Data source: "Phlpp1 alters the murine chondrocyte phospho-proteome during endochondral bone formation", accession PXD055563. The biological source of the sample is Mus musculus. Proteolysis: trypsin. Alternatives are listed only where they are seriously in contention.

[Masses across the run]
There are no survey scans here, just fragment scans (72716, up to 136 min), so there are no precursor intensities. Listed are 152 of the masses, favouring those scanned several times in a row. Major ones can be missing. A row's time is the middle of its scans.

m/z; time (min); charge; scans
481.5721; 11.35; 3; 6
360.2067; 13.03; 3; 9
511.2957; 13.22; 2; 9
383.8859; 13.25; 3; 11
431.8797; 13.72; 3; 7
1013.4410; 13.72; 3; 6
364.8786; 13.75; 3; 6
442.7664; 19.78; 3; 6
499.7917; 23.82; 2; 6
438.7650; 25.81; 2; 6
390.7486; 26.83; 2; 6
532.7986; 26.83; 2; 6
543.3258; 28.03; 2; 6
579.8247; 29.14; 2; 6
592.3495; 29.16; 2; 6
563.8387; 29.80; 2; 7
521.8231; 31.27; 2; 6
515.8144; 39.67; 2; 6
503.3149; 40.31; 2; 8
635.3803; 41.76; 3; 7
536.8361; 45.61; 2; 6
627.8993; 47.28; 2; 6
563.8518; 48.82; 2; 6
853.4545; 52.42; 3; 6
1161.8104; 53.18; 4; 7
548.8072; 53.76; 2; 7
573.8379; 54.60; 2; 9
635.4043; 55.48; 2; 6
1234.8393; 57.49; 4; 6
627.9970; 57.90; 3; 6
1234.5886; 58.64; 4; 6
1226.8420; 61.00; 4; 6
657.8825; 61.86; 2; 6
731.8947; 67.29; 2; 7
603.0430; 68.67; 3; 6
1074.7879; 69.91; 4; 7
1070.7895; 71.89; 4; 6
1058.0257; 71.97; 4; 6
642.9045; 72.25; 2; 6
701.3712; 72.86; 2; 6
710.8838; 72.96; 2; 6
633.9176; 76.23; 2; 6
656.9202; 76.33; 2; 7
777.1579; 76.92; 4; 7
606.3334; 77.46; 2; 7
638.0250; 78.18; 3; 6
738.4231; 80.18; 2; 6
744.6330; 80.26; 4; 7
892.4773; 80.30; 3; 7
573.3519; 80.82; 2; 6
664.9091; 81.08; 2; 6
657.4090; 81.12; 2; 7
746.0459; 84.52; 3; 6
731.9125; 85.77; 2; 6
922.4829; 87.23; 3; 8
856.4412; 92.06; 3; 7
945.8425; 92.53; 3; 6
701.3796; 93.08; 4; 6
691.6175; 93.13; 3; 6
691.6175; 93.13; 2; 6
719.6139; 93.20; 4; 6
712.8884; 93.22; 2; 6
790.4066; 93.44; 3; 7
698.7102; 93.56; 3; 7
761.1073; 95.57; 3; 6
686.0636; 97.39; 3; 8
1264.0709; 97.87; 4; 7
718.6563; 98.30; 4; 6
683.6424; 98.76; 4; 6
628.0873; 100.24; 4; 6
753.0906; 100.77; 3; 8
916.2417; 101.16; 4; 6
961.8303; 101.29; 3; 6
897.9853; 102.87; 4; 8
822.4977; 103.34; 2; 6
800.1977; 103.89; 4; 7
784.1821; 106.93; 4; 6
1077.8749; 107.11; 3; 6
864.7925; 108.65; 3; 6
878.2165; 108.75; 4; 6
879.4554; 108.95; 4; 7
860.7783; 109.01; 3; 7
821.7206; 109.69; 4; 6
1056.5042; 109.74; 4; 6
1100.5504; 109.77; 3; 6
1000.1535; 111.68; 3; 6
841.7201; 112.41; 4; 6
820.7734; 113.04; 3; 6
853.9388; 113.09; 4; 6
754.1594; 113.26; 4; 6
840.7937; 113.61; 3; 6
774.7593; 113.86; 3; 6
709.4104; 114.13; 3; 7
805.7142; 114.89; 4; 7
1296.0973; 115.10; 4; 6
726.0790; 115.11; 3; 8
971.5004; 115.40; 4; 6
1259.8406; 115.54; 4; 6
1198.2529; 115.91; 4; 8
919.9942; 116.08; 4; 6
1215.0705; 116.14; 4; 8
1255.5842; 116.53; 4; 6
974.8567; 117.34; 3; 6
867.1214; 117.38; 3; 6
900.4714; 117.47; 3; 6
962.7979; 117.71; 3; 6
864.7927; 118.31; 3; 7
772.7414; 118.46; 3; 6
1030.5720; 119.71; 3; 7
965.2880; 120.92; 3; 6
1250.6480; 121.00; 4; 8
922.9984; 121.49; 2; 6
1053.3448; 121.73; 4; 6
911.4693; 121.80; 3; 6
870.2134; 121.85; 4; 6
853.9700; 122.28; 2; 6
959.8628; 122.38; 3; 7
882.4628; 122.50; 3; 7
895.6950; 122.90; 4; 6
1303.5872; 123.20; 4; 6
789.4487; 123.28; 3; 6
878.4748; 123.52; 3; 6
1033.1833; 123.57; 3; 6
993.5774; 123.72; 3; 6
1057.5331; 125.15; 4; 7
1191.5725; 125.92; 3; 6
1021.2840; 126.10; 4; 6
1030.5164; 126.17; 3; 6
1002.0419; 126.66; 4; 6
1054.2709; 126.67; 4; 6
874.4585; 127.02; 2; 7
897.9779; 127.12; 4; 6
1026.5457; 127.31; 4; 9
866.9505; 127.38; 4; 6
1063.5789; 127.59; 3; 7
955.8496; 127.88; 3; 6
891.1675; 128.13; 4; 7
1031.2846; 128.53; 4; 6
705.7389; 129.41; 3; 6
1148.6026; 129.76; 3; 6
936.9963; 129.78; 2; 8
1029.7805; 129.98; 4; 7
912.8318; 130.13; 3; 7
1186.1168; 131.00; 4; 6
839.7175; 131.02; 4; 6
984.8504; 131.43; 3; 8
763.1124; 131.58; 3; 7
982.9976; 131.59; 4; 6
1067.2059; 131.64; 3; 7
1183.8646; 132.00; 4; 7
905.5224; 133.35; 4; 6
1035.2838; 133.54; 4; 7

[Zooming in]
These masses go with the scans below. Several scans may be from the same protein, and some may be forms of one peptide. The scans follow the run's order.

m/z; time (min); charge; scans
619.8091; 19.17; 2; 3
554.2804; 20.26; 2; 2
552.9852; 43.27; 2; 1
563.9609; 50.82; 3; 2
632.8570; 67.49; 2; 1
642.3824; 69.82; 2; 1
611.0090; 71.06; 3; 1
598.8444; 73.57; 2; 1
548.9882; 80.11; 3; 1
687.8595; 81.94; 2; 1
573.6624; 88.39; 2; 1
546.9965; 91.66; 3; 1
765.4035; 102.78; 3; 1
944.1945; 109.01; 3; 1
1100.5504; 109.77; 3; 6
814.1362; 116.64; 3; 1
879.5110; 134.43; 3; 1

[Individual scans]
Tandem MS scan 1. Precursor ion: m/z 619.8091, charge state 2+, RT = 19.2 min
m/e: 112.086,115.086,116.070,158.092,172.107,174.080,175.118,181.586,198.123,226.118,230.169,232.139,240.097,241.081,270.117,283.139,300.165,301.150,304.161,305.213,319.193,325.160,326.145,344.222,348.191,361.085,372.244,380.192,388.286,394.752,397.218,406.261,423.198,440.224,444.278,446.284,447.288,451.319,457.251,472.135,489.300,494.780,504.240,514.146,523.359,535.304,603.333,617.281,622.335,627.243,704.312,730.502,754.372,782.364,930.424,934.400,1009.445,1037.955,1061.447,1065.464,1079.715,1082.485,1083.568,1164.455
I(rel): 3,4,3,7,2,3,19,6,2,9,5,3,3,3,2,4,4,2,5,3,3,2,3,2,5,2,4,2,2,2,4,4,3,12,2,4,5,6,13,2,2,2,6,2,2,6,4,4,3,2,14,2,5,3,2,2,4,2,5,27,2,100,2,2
Peptide call: [TMTpro]-TESC[Carbamidomethyl]PQGR (confident, 99%)
Source protein: S1 RNA-binding domain-containing protein 1 (Srbd1, Q497V5)
Fragment assignments:
m/z 112.086: immonium R-NH3
m/z 158.092: y1-NH3
m/z 175.118: y1
m/z 232.139: y2
m/z 283.139: internal-PQG
m/z 305.213: whole tag
m/z 406.261: b1
m/z 440.224: y4-NH3
m/z 457.251: y4
m/z 535.304: b2
m/z 617.281: y5
m/z 622.335: b3
m/z 704.312: y6
m/z 754.372: a4
m/z 782.364: b4

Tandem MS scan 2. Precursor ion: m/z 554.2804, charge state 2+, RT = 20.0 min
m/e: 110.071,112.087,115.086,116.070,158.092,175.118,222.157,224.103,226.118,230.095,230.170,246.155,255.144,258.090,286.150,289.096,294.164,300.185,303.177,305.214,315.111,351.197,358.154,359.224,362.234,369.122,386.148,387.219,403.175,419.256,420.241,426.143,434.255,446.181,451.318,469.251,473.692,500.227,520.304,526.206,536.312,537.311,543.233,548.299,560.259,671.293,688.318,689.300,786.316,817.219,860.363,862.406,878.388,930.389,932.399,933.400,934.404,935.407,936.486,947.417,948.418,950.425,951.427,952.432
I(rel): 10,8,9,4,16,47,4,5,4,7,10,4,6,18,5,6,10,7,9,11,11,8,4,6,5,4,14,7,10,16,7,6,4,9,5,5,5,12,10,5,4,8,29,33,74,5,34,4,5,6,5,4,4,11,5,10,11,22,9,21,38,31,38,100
Peptide call: [TMTpro]-NEPC[Carbamidomethyl]GAR (confident, 99%)
Source protein: Integrin alpha-1 (Itga1, Q3V3R4)
Fragment assignments:
m/z 112.087: immonium R-NH3
m/z 158.092: y1-NH3
m/z 175.118: y1
m/z 246.155: y2
m/z 286.150: y3-NH3
m/z 289.096: internal-C[Carbamidomethyl]GA
m/z 303.177: y3
m/z 305.214: whole tag
m/z 315.111: internal-PC[Carbamidomethyl]G
m/z 386.148: internal-PC[Carbamidomethyl]GA
m/z 419.256: b1
m/z 446.181: y4-NH3
m/z 520.304: a2
m/z 543.233: y5-NH3
m/z 548.299: b2
m/z 560.259: y5
m/z 671.293: y6-H2O
m/z 689.300: y6
m/z 862.406: b5

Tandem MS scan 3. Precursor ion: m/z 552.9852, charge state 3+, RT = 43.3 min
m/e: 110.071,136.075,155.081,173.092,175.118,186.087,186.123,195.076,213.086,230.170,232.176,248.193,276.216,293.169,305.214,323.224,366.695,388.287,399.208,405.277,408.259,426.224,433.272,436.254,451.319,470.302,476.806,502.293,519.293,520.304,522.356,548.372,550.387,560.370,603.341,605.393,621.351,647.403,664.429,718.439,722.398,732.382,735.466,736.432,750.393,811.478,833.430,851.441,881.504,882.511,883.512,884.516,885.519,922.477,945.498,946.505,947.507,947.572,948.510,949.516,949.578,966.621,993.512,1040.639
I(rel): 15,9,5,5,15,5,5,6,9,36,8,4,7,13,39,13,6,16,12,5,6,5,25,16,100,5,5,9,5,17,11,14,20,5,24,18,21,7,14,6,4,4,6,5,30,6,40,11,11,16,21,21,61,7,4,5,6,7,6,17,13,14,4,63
Peptide call: [TMTpro]-QSTETAANVK[TMTpro] (confident, 99%)
Source protein: TATA-box binding protein associated factor 4 (Taf4, E9QAP7)
Fragment assignments:
m/z 305.214: whole tag
m/z 405.277: a1
m/z 433.272: b1
m/z 451.319: y1
m/z 502.293: b2-H2O
m/z 520.304: b2
m/z 550.387: y2
m/z 603.341: b3-H2O
m/z 621.351: b3
m/z 647.403: y3-NH3
m/z 664.429: y3
m/z 718.439: y4-NH3
m/z 722.398: a4
m/z 732.382: b4-H2O
m/z 735.466: y4
m/z 750.393: b4
m/z 833.430: b5-H2O
m/z 851.441: b5
m/z 922.477: b6
m/z 993.512: b7

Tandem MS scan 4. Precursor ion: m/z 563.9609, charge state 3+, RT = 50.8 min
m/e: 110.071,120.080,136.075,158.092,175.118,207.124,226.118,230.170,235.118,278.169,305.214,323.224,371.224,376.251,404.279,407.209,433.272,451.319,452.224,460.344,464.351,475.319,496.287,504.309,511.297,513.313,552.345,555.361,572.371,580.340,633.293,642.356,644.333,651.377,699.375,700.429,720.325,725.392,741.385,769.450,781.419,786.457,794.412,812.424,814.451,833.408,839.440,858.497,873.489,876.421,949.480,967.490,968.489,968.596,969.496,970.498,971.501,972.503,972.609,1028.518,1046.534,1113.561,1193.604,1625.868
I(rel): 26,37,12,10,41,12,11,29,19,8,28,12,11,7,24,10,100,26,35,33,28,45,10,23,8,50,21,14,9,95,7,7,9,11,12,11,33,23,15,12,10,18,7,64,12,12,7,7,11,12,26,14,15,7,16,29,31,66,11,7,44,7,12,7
Peptide call: [TMTpro]-QFPHSM[Oxidation]EPQLR (confident, 99%)
Source protein: mRNA turnover protein 4 homolog (Mrto4, Q9D0I8)
Fragment assignments:
m/z 110.071: immonium H
m/z 120.080: immonium F
m/z 158.092: y1-NH3
m/z 175.118: y1
m/z 305.214: whole tag
m/z 433.272: b1
m/z 496.287: y4-NH3
m/z 513.313: y4
m/z 552.345: a2
m/z 580.340: b2
m/z 642.356: y5
m/z 725.392: y6-CH4SO
m/z 786.457: a4
m/z 812.424: y7-CH4SO
m/z 814.451: b4
m/z 876.421: y7
m/z 949.480: y8-CH4SO
m/z 1046.534: y9-CH4SO
m/z 1113.561: b7-CH4SO
m/z 1193.604: y10-CH4SO

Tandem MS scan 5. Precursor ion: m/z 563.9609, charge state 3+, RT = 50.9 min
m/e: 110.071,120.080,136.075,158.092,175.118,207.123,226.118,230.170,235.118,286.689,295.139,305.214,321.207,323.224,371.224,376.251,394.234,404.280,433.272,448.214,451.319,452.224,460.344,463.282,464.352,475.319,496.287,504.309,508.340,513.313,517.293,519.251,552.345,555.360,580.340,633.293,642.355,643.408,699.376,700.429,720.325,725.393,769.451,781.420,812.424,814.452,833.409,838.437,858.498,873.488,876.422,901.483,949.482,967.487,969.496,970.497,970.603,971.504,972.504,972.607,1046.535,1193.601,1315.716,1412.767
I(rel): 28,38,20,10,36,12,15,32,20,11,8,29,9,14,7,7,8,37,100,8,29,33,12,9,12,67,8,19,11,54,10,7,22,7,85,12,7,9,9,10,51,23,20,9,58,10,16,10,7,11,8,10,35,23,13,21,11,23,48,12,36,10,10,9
Same precursor as scan 4 and at about the same time. The peaks in common include scan 4's b1, b2, b4, y1, y4, y5 and y7.
Peptide call: [TMTpro]-QFPHSM[Oxidation]EPQLR (confident, 99%)
Source protein: mRNA turnover protein 4 homolog (Mrto4, Q9D0I8)
Fragment assignments:
m/z 110.071: immonium H
m/z 120.080: immonium F
m/z 158.092: y1-NH3
m/z 175.118: y1
m/z 305.214: whole tag
m/z 433.272: b1
m/z 496.287: y4-NH3
m/z 513.313: y4
m/z 552.345: a2
m/z 580.340: b2
m/z 642.355: y5
m/z 725.393: y6-CH4SO
m/z 812.424: y7-CH4SO
m/z 814.452: b4
m/z 873.488: a5
m/z 876.422: y7
m/z 901.483: b5
m/z 949.482: y8-CH4SO
m/z 1046.535: y9-CH4SO
m/z 1193.601: y10-CH4SO

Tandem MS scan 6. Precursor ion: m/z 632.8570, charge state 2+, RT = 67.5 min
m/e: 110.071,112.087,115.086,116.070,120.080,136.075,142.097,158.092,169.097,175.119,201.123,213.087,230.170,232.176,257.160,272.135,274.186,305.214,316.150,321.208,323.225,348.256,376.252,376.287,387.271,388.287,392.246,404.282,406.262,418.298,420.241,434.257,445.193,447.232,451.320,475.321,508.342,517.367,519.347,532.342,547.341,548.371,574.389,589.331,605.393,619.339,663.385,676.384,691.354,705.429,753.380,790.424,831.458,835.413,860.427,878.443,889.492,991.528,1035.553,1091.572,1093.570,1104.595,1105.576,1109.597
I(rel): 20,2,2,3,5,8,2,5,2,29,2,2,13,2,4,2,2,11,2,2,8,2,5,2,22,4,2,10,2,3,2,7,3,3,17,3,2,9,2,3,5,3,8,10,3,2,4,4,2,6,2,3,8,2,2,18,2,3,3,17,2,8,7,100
Peptide call: [TMTpro]-ELESDLVR (confident, 99%)
Source protein: Golgin subfamily A member 4 (Golga4, Q91VW5)
Fragment assignments:
m/z 112.087: immonium R-NH3
m/z 158.092: y1-NH3
m/z 175.119: y1
m/z 257.160: y2-NH3
m/z 274.186: y2
m/z 305.214: whole tag
m/z 316.150: internal-SDL
m/z 387.271: y3
m/z 406.262: a1
m/z 434.257: b1
m/z 445.193: internal-LESD
m/z 519.347: a2
m/z 547.341: b2
m/z 589.331: y5
m/z 676.384: b3
m/z 831.458: y7
m/z 860.427: b5-H2O
m/z 878.443: b5
m/z 991.528: b6

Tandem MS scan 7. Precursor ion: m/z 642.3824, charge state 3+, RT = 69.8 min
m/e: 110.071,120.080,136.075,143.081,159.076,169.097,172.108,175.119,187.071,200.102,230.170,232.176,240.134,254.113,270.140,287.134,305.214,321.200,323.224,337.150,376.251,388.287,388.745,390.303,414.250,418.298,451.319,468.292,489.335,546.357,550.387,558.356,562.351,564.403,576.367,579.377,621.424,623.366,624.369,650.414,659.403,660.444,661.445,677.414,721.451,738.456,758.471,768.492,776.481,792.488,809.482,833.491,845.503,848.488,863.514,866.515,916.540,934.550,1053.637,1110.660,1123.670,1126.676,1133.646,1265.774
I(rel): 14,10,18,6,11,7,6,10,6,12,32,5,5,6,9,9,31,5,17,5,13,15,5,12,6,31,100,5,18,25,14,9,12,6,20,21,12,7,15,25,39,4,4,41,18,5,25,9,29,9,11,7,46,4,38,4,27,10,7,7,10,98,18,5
Peptide call: [TMTpro]-ALSTVSAQAAAAQK[TMTpro] (probable, 95%)
Source protein: TATA-box binding protein associated factor 4 (Taf4, E9QAP7)
Fragment assignments:
m/z 143.081: internal-AA
m/z 159.076: internal-SA
m/z 172.108: internal-AQ-CO
m/z 200.102: internal-AQ
m/z 287.134: internal-SAQ
m/z 305.214: whole tag
m/z 376.251: b1
m/z 451.319: y1
m/z 489.335: b2
m/z 558.356: b3-H2O
m/z 562.351: y2-NH3
m/z 576.367: b3
m/z 579.377: y2
m/z 650.414: y3
m/z 659.403: b4-H2O
m/z 677.414: b4
m/z 721.451: y4
m/z 758.471: b5-H2O
m/z 776.481: b5
m/z 792.488: y5
m/z 845.503: b6-H2O
m/z 863.514: b6
m/z 916.540: b7-H2O
m/z 934.550: b7
m/z 1133.646: b9

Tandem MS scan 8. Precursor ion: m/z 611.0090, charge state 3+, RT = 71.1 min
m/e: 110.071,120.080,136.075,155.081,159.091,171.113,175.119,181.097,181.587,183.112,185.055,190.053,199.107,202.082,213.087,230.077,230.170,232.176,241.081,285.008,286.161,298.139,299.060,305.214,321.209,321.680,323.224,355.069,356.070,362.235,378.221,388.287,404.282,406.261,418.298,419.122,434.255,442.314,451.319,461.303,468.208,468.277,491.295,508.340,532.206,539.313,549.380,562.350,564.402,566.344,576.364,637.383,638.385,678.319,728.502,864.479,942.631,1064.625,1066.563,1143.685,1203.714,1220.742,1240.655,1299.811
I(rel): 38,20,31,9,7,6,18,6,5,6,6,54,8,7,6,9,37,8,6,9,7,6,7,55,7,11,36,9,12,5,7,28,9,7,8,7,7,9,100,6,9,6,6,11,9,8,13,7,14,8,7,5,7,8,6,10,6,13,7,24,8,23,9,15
Peptide call: [Acetyl]-M[Oxidation]DNLSDTLK[TMTpro]K[TMTpro] (confident, 99%)
Source protein: Rap1 GTPase-GDP dissociation stimulator 1 (Rap1gds1, E9Q912)
Fragment assignments:
m/z 190.053: b1
m/z 241.081: b2-CH4SO
m/z 305.214: whole tag
m/z 419.122: b3
m/z 442.314: y2++
m/z 451.319: y1
m/z 468.208: b4-CH4SO
m/z 532.206: b4
m/z 549.380: y4++
m/z 1299.811: y6

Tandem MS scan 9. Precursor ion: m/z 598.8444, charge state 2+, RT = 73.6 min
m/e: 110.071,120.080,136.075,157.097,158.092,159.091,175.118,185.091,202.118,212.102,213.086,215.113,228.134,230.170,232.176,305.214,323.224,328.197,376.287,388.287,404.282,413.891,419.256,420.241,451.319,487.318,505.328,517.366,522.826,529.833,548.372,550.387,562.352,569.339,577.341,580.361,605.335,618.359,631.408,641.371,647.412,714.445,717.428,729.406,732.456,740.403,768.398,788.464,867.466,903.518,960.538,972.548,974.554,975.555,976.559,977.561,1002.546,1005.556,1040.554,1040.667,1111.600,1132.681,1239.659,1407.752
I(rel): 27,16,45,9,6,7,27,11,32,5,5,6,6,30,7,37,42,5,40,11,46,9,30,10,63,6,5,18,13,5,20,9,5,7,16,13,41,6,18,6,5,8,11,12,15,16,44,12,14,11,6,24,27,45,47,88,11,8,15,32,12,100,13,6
Peptide call: [TMTpro]-VMM[Oxidation]VALGR (possible, 50%); alternatively [TMTpro]-VM[Oxidation]MVALGR (possible, 40%)
Localization is not certain.
Source protein: mRNA turnover protein 4 homolog (Mrto4, Q9D0I8)
Fragment assignments for the first candidate:
m/z 158.092: y1-NH3
m/z 175.118: y1
m/z 215.113: y2-NH3
m/z 305.214: whole tag
m/z 328.197: y3-NH3
m/z 376.287: a1
m/z 404.282: b1
m/z 618.359: b3-CH4SO
m/z 717.428: b4-CH4SO
m/z 729.406: y7-CH4SO
m/z 788.464: b5-CH4SO

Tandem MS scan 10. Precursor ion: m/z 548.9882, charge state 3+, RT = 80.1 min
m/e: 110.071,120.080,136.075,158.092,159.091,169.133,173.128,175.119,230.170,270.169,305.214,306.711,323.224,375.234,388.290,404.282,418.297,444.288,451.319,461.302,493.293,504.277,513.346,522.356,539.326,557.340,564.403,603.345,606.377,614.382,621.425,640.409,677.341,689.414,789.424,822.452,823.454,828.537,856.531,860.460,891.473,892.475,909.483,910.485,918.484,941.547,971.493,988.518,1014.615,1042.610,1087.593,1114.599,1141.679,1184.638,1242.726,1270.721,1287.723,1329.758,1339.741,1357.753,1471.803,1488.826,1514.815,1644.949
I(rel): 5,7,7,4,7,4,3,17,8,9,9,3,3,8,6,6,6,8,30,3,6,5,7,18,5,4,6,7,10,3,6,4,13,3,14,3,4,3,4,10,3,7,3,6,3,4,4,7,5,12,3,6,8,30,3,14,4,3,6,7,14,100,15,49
Peptide call: [TMTpro]-RPVQAWVESLR (confident, 99%)
Source protein: Large ribosomal subunit protein uL4m (Mrpl4, Q9DCU6)
Fragment assignments:
m/z 158.092: y1-NH3
m/z 159.091: immonium W
m/z 175.119: y1
m/z 305.214: whole tag
m/z 375.234: y3
m/z 504.277: y4
m/z 603.345: y5
m/z 640.409: b3-NH3
m/z 789.424: y6
m/z 828.537: a5
m/z 856.531: b5
m/z 860.460: y7
m/z 971.493: y8-NH3
m/z 988.518: y8
m/z 1014.615: a6
m/z 1042.610: b6
m/z 1087.593: y9
m/z 1141.679: b7
m/z 1184.638: y10
m/z 1242.726: a8
m/z 1270.721: b8
m/z 1329.758: a9
m/z 1339.741: b9-H2O
m/z 1357.753: b9
m/z 1644.949: precursor

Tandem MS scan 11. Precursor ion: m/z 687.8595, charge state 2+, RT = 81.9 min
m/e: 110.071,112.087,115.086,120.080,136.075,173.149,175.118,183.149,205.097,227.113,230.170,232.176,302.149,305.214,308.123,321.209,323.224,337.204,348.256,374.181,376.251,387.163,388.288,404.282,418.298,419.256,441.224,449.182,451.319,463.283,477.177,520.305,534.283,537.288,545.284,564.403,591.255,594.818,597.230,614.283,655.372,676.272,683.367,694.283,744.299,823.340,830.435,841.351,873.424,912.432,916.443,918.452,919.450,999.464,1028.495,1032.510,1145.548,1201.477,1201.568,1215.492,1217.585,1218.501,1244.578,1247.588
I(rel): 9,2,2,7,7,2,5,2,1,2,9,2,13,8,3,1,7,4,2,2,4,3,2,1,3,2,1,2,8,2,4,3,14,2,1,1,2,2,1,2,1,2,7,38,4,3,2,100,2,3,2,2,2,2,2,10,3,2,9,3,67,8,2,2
Peptide call: [TMTpro]-ASGYFSRPW (probable, 85%); alternatively other (unlikely, 15%)
Source protein: Serine hydrolase RBBP9 (Rbbp9, O88851)
Fragment assignments:
m/z 112.087: immonium R-NH3
m/z 120.080: immonium F
m/z 136.075: immonium Y
m/z 205.097: y1
m/z 302.149: y2
m/z 305.214: whole tag
m/z 348.256: a1
m/z 376.251: b1
m/z 441.224: y3-NH3
m/z 463.283: b2
m/z 520.305: b3
m/z 537.288: b7++
m/z 545.284: y4
m/z 655.372: a4
m/z 683.367: b4
m/z 830.435: b5
m/z 912.432: y7
m/z 999.464: y8

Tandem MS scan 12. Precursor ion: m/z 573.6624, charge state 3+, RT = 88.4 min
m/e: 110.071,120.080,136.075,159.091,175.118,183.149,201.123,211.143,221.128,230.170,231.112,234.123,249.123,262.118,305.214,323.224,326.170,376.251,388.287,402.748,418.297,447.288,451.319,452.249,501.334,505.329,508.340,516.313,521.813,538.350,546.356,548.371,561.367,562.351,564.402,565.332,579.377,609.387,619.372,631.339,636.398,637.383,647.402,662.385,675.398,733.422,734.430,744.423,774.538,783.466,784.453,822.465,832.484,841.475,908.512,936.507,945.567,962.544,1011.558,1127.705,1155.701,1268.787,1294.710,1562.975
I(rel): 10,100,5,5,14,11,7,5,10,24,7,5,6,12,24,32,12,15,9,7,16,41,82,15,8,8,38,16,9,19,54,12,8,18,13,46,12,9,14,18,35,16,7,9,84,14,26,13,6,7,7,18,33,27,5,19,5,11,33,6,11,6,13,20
Peptide call: [TMTpro]-M[Oxidation]LPAVTFEGK[TMTpro] as its M+2 isotope (probable, 90%)
Source protein: UDP-N-acetylhexosamine pyrophosphorylase-like protein 1 (Uap1l1, Q3TW96)
Fragment assignments:
m/z 120.080: immonium F
m/z 305.214: whole tag
m/z 451.319: y1
m/z 452.249: b1
m/z 501.334: b2-CH4SO
m/z 508.340: y2
m/z 565.332: b2
m/z 619.372: y3-H2O
m/z 637.383: y3
m/z 662.385: b3
m/z 733.422: b4
m/z 734.430: b4 isotope
m/z 784.453: y4
m/z 832.484: b5

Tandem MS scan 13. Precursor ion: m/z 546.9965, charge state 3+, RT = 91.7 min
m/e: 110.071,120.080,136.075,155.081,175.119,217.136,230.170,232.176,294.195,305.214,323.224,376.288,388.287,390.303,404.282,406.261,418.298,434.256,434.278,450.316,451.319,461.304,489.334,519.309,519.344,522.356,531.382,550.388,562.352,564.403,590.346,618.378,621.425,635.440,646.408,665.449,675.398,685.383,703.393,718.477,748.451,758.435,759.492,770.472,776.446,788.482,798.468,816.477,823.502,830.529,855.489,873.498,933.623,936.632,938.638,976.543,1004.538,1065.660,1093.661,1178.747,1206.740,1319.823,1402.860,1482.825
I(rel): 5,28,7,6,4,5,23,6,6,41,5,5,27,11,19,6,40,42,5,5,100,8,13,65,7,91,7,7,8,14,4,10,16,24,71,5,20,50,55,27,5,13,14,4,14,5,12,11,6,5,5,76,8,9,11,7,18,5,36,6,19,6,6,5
Peptide call: [TMTpro]-VDPSLGMIAK[TMTpro] (confident, 99%)
Source protein: Carnitine O-palmitoyltransferase 1, liver isoform (Cpt1a, P97742)
Fragment assignments:
m/z 305.214: whole tag
m/z 376.288: a1
m/z 404.282: b1
m/z 451.319: y1
m/z 519.309: b2
m/z 522.356: y2
m/z 635.440: y3
m/z 675.398: a4
m/z 685.383: b4-H2O
m/z 703.393: b4
m/z 788.482: a5
m/z 798.468: b5-H2O
m/z 816.477: b5
m/z 823.502: y5
m/z 855.489: b6-H2O
m/z 873.498: b6
m/z 976.543: a7
m/z 1004.538: b7

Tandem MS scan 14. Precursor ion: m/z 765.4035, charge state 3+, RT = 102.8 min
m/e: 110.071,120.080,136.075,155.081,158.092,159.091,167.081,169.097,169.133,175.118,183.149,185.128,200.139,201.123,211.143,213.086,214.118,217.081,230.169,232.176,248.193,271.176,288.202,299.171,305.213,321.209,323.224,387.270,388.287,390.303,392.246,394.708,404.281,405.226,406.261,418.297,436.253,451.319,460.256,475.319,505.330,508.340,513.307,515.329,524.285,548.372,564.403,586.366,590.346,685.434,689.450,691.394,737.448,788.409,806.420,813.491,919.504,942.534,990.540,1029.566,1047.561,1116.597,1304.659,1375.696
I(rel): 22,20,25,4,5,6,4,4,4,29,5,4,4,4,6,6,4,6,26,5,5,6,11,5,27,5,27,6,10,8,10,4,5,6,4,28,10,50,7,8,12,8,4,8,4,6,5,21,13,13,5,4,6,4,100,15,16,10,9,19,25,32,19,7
Peptide call: [TMTpro]-IGDTDLAGMSSEQVAQVLR (confident, 99%)
Source protein: Multiple PDZ domain protein (Mpdz, Q8VBX6)
Fragment assignments:
m/z 158.092: y1-NH3
m/z 175.118: y1
m/z 185.128: internal-LA
m/z 217.081: internal-DT
m/z 271.176: y2-NH3
m/z 288.202: y2
m/z 299.171: internal-QVA
m/z 305.213: whole tag
m/z 387.270: y3
m/z 390.303: a1
m/z 418.297: b1
m/z 475.319: b2
m/z 515.329: y4
m/z 586.366: y5
m/z 590.346: b3
m/z 685.434: y6
m/z 691.394: b4
m/z 788.409: b5-H2O
m/z 806.420: b5
m/z 813.491: y7
m/z 919.504: b6
m/z 942.534: y8
m/z 990.540: b7
m/z 1029.566: y9
m/z 1047.561: b8
m/z 1116.597: y10
m/z 1304.659: y12
m/z 1375.696: y13

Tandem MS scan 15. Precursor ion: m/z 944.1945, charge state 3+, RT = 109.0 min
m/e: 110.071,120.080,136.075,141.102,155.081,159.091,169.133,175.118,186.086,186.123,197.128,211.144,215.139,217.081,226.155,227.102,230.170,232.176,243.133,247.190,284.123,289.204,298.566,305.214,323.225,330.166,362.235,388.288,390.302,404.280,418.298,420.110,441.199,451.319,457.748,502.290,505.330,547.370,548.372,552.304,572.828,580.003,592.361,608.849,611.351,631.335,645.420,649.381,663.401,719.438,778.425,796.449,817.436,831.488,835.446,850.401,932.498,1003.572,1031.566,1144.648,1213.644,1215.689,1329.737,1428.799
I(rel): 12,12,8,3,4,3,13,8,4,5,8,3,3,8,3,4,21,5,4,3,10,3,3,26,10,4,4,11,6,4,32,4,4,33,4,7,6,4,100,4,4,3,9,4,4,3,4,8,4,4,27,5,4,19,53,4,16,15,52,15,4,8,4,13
Peptide call: [TMTpro]-LSSGEGPVLANVSELELPADPK[TMTpro] (confident, 99%)
Source protein: Fibroblast growth factor receptor 3 (Fgfr3, Q61851)
Fragment assignments:
m/z 155.081: internal-GP
m/z 169.133: internal-PV-CO
m/z 186.086: internal-AN
m/z 197.128: internal-PV
m/z 211.144: internal-LP
m/z 215.139: internal-EL-CO
m/z 217.081: internal-SE
m/z 243.133: internal-EL
m/z 284.123: internal-EGP
m/z 305.214: whole tag
m/z 330.166: internal-SEL
m/z 390.302: a1
m/z 418.298: b1
m/z 451.319: y1
m/z 505.330: b2
m/z 548.372: y2
m/z 592.361: b3
m/z 649.381: b4
m/z 663.401: y3
m/z 778.425: b5
m/z 817.436: b6-H2O
m/z 831.488: y5
m/z 835.446: b6
m/z 932.498: b7
m/z 1003.572: a8
m/z 1031.566: b8
m/z 1144.648: b9
m/z 1215.689: b10
m/z 1329.737: b11
m/z 1428.799: b12

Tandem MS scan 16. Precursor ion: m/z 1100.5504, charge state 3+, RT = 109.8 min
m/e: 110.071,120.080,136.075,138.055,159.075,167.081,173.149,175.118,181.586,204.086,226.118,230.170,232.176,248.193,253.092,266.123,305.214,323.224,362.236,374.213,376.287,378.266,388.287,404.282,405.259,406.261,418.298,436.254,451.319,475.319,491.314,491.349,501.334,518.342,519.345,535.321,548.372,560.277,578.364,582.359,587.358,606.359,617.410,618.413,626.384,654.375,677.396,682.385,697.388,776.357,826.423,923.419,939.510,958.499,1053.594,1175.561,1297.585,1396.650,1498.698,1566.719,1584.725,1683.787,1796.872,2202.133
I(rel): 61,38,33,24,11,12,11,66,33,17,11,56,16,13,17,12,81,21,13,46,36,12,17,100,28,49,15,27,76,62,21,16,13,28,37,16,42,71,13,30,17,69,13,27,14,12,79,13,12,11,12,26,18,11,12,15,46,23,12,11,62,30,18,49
Peptide call: [TMTpro]-VAMAPDGN[Deamidated]GGLYC[Carbamidomethyl]ALADHQILEDMK[TMTpro] as its M+1 isotope (probable, 90%)
Source protein: UDP-N-acetylhexosamine pyrophosphorylase-like protein 1 (Uap1l1, Q3TW96)
Fragment assignments:
m/z 110.071: immonium H
m/z 136.075: immonium Y
m/z 305.214: whole tag
m/z 376.287: a1
m/z 404.282: b1
m/z 451.319: y1
m/z 475.319: b2
m/z 578.364: a3
m/z 582.359: y2
m/z 606.359: b3
m/z 677.396: b4
m/z 697.388: y3
m/z 826.423: y4
m/z 939.510: y5
m/z 1175.561: b10

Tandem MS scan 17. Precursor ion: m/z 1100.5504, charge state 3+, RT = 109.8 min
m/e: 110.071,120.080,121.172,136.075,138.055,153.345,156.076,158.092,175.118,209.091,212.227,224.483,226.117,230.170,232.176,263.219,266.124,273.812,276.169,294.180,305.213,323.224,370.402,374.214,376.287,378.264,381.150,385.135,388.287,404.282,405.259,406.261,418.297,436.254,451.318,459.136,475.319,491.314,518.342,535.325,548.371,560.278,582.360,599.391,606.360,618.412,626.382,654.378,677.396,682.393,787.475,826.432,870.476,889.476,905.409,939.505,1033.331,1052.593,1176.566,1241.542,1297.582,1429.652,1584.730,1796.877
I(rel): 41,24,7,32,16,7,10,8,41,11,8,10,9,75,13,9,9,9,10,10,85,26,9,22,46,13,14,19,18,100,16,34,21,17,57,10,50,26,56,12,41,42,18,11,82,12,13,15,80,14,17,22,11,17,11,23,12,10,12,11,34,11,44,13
Peptide call: [TMTpro]-VAMAPDGN[Deamidated]GGLYC[Carbamidomethyl]ALADHQILEDMK[TMTpro] as its M+1 isotope (probable, 85%); alternatively other (unlikely, 15%)
Source protein: UDP-N-acetylhexosamine pyrophosphorylase-like protein 1 (Uap1l1, Q3TW96)
Fragment assignments:
m/z 110.071: immonium H
m/z 136.075: immonium Y
m/z 305.213: whole tag
m/z 376.287: a1
m/z 381.150: internal-DHQ
m/z 385.135: internal-PDGN[Deamidated]
m/z 404.282: b1
m/z 451.318: y1
m/z 475.319: b2
m/z 582.360: y2
m/z 606.360: b3
m/z 677.396: b4
m/z 826.432: y4
m/z 889.476: b6
m/z 939.505: y5
m/z 1052.593: y6

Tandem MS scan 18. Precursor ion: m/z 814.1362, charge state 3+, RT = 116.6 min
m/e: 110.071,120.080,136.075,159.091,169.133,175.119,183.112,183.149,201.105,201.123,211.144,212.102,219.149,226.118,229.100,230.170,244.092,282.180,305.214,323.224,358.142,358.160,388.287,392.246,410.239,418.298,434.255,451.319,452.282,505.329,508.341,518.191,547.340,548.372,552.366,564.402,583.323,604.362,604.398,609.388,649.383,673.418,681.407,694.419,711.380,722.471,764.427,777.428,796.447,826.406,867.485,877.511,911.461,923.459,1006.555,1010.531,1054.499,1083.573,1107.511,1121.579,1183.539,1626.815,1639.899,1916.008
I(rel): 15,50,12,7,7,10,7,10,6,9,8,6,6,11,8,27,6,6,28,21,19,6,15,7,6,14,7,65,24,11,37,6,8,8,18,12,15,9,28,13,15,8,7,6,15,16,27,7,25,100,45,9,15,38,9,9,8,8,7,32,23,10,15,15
Peptide call: [TMTpro]-SIVC[Carbamidomethyl]LEDLQVGTVLTGK[TMTpro] (confident, 99%)
Source protein: S1 RNA-binding domain-containing protein 1 (Srbd1, Q497V5)
Fragment assignments:
m/z 305.214: whole tag
m/z 358.160: internal-LED
m/z 392.246: b1
m/z 451.319: y1
m/z 505.329: b2
m/z 508.341: y2
m/z 518.191: internal-C[Carbamidomethyl]LED
m/z 604.398: b3
m/z 609.388: y3
m/z 722.471: y4
m/z 764.427: b4
m/z 877.511: b5
m/z 1006.555: b6
m/z 1121.579: b7
Probably mixed in: [TMTpro]-FMQDPMEVFVDDETK[TMTpro] (3+, m/z 813.74): y2 552.366, b2 583.323, y3 681.407, b3 711.380, b4 826.406, y5 911.461, b5 923.459, y6 1010.531, b6 1054.499, b7 1183.539

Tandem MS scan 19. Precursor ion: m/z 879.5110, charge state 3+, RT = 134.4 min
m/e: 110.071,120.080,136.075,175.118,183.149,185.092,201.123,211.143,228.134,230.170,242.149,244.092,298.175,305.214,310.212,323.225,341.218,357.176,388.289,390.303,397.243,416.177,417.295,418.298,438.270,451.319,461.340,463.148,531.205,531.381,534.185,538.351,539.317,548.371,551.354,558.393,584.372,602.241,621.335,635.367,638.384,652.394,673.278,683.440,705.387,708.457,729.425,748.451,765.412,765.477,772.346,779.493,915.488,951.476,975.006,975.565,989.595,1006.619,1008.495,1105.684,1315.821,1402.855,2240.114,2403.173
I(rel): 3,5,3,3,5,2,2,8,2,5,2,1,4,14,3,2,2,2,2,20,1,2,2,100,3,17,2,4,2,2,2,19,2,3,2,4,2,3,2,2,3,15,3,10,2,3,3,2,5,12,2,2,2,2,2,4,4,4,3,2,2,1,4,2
Peptide call: [TMTpro]-IPC[Trioxidation]VDAGLISPLVQLLNSK[TMTpro] (probable, 85%); alternatively other (unlikely, 15%)
Source protein: Rap1 GTPase-GDP dissociation stimulator 1 (Rap1gds1, E9Q912)
Fragment assignments:
m/z 183.149: internal-PL-CO
m/z 185.092: internal-SP
m/z 201.123: internal-IS
m/z 211.143: internal-PL
m/z 228.134: internal-VQ
m/z 242.149: internal-QL
m/z 244.092: internal-DAG
m/z 298.175: internal-ISP
m/z 305.214: whole tag
m/z 310.212: internal-PLV
m/z 341.218: internal-LVQ
m/z 357.176: internal-DAGL
m/z 390.303: a1
m/z 397.243: internal-SPLV
m/z 418.298: b1
m/z 438.270: internal-PLVQ
m/z 451.319: y1
m/z 463.148: internal-PC[Trioxidation]VD
m/z 534.185: internal-PC[Trioxidation]VDA
m/z 538.351: y2
m/z 551.354: internal-PLVQL
m/z 635.367: y3-NH3
m/z 652.394: y3
m/z 748.451: y4-NH3
m/z 765.412: b4
m/z 765.477: y4
m/z 951.476: b6
m/z 989.595: y6-NH3
m/z 1006.619: y6
m/z 1008.495: b7
m/z 1105.684: y7
m/z 1315.821: y9
m/z 1402.855: y10

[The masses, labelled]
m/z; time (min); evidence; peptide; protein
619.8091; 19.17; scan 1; [TMTpro]-TESC[Carbamidomethyl]PQGR; Srbd1
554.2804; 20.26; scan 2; [TMTpro]-NEPC[Carbamidomethyl]GAR; Itga1
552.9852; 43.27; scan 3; [TMTpro]-QSTETAANVK[TMTpro]; Taf4
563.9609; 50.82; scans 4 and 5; [TMTpro]-QFPHSM[Oxidation]EPQLR; Mrto4
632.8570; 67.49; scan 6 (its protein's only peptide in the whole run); [TMTpro]-ELESDLVR; Golga4 (rests on one peptide)
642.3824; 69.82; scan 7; [TMTpro]-ALSTVSAQAAAAQK[TMTpro]; Taf4
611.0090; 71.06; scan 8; [Acetyl]-M[Oxidation]DNLSDTLK[TMTpro]K[TMTpro]; Rap1gds1
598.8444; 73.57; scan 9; [TMTpro]-VMM[Oxidation]VALGR (site uncertain); Mrto4
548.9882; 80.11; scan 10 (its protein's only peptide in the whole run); [TMTpro]-RPVQAWVESLR; Mrpl4 (rests on one peptide)
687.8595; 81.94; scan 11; [TMTpro]-ASGYFSRPW; Rbbp9
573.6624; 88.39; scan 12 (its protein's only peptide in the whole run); [TMTpro]-M[Oxidation]LPAVTFEGK[TMTpro] as its M+2 isotope; Uap1l1 (rests on one peptide)
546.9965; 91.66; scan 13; [TMTpro]-VDPSLGMIAK[TMTpro]; Cpt1a
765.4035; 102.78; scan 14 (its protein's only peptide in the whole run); [TMTpro]-IGDTDLAGMSSEQVAQVLR; Mpdz (rests on one peptide)
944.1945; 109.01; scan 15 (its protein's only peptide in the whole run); [TMTpro]-LSSGEGPVLANVSELELPADPK[TMTpro]; Fgfr3 (rests on one peptide)
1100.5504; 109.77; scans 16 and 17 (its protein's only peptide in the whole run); [TMTpro]-VAMAPDGN[Deamidated]GGLYC[Carbamidomethyl]ALADHQILEDMK[TMTpro] as its M+1 isotope; Uap1l1 (rests on one peptide)
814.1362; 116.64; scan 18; [TMTpro]-SIVC[Carbamidomethyl]LEDLQVGTVLTGK[TMTpro]; Srbd1
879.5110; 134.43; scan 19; [TMTpro]-IPC[Trioxidation]VDAGLISPLVQLLNSK[TMTpro]; Rap1gds1

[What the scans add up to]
- Scans 1 and 18: 2 peptides of S1 RNA-binding domain-containing protein 1 (Srbd1, Q497V5). These scans cover residues 181-188 and 896-912 of its 982 residues.
- Scans 3 and 7: 2 peptides of TATA-box binding protein associated factor 4 (Taf4, E9QAP7). These scans cover residues 570-579 and 761-774 of its 1042 residues.
- Scans 4, 5 and 9: 2 peptides of mRNA turnover protein 4 homolog (Mrto4, Q9D0I8). These scans cover residues 72-79 and 144-154 of its 239 residues.
- Scans 8 and 19: 2 peptides of Rap1 GTPase-GDP dissociation stimulator 1 (Rap1gds1, E9Q912). These scans cover residues 1-10 and 83-101 of its 607 residues.
- Scans 12, 16 and 17: 2 peptides of UDP-N-acetylhexosamine pyrophosphorylase-like protein 1 (Uap1l1, Q3TW96). These scans cover residues 201-210 and 219-243 of its 507 residues.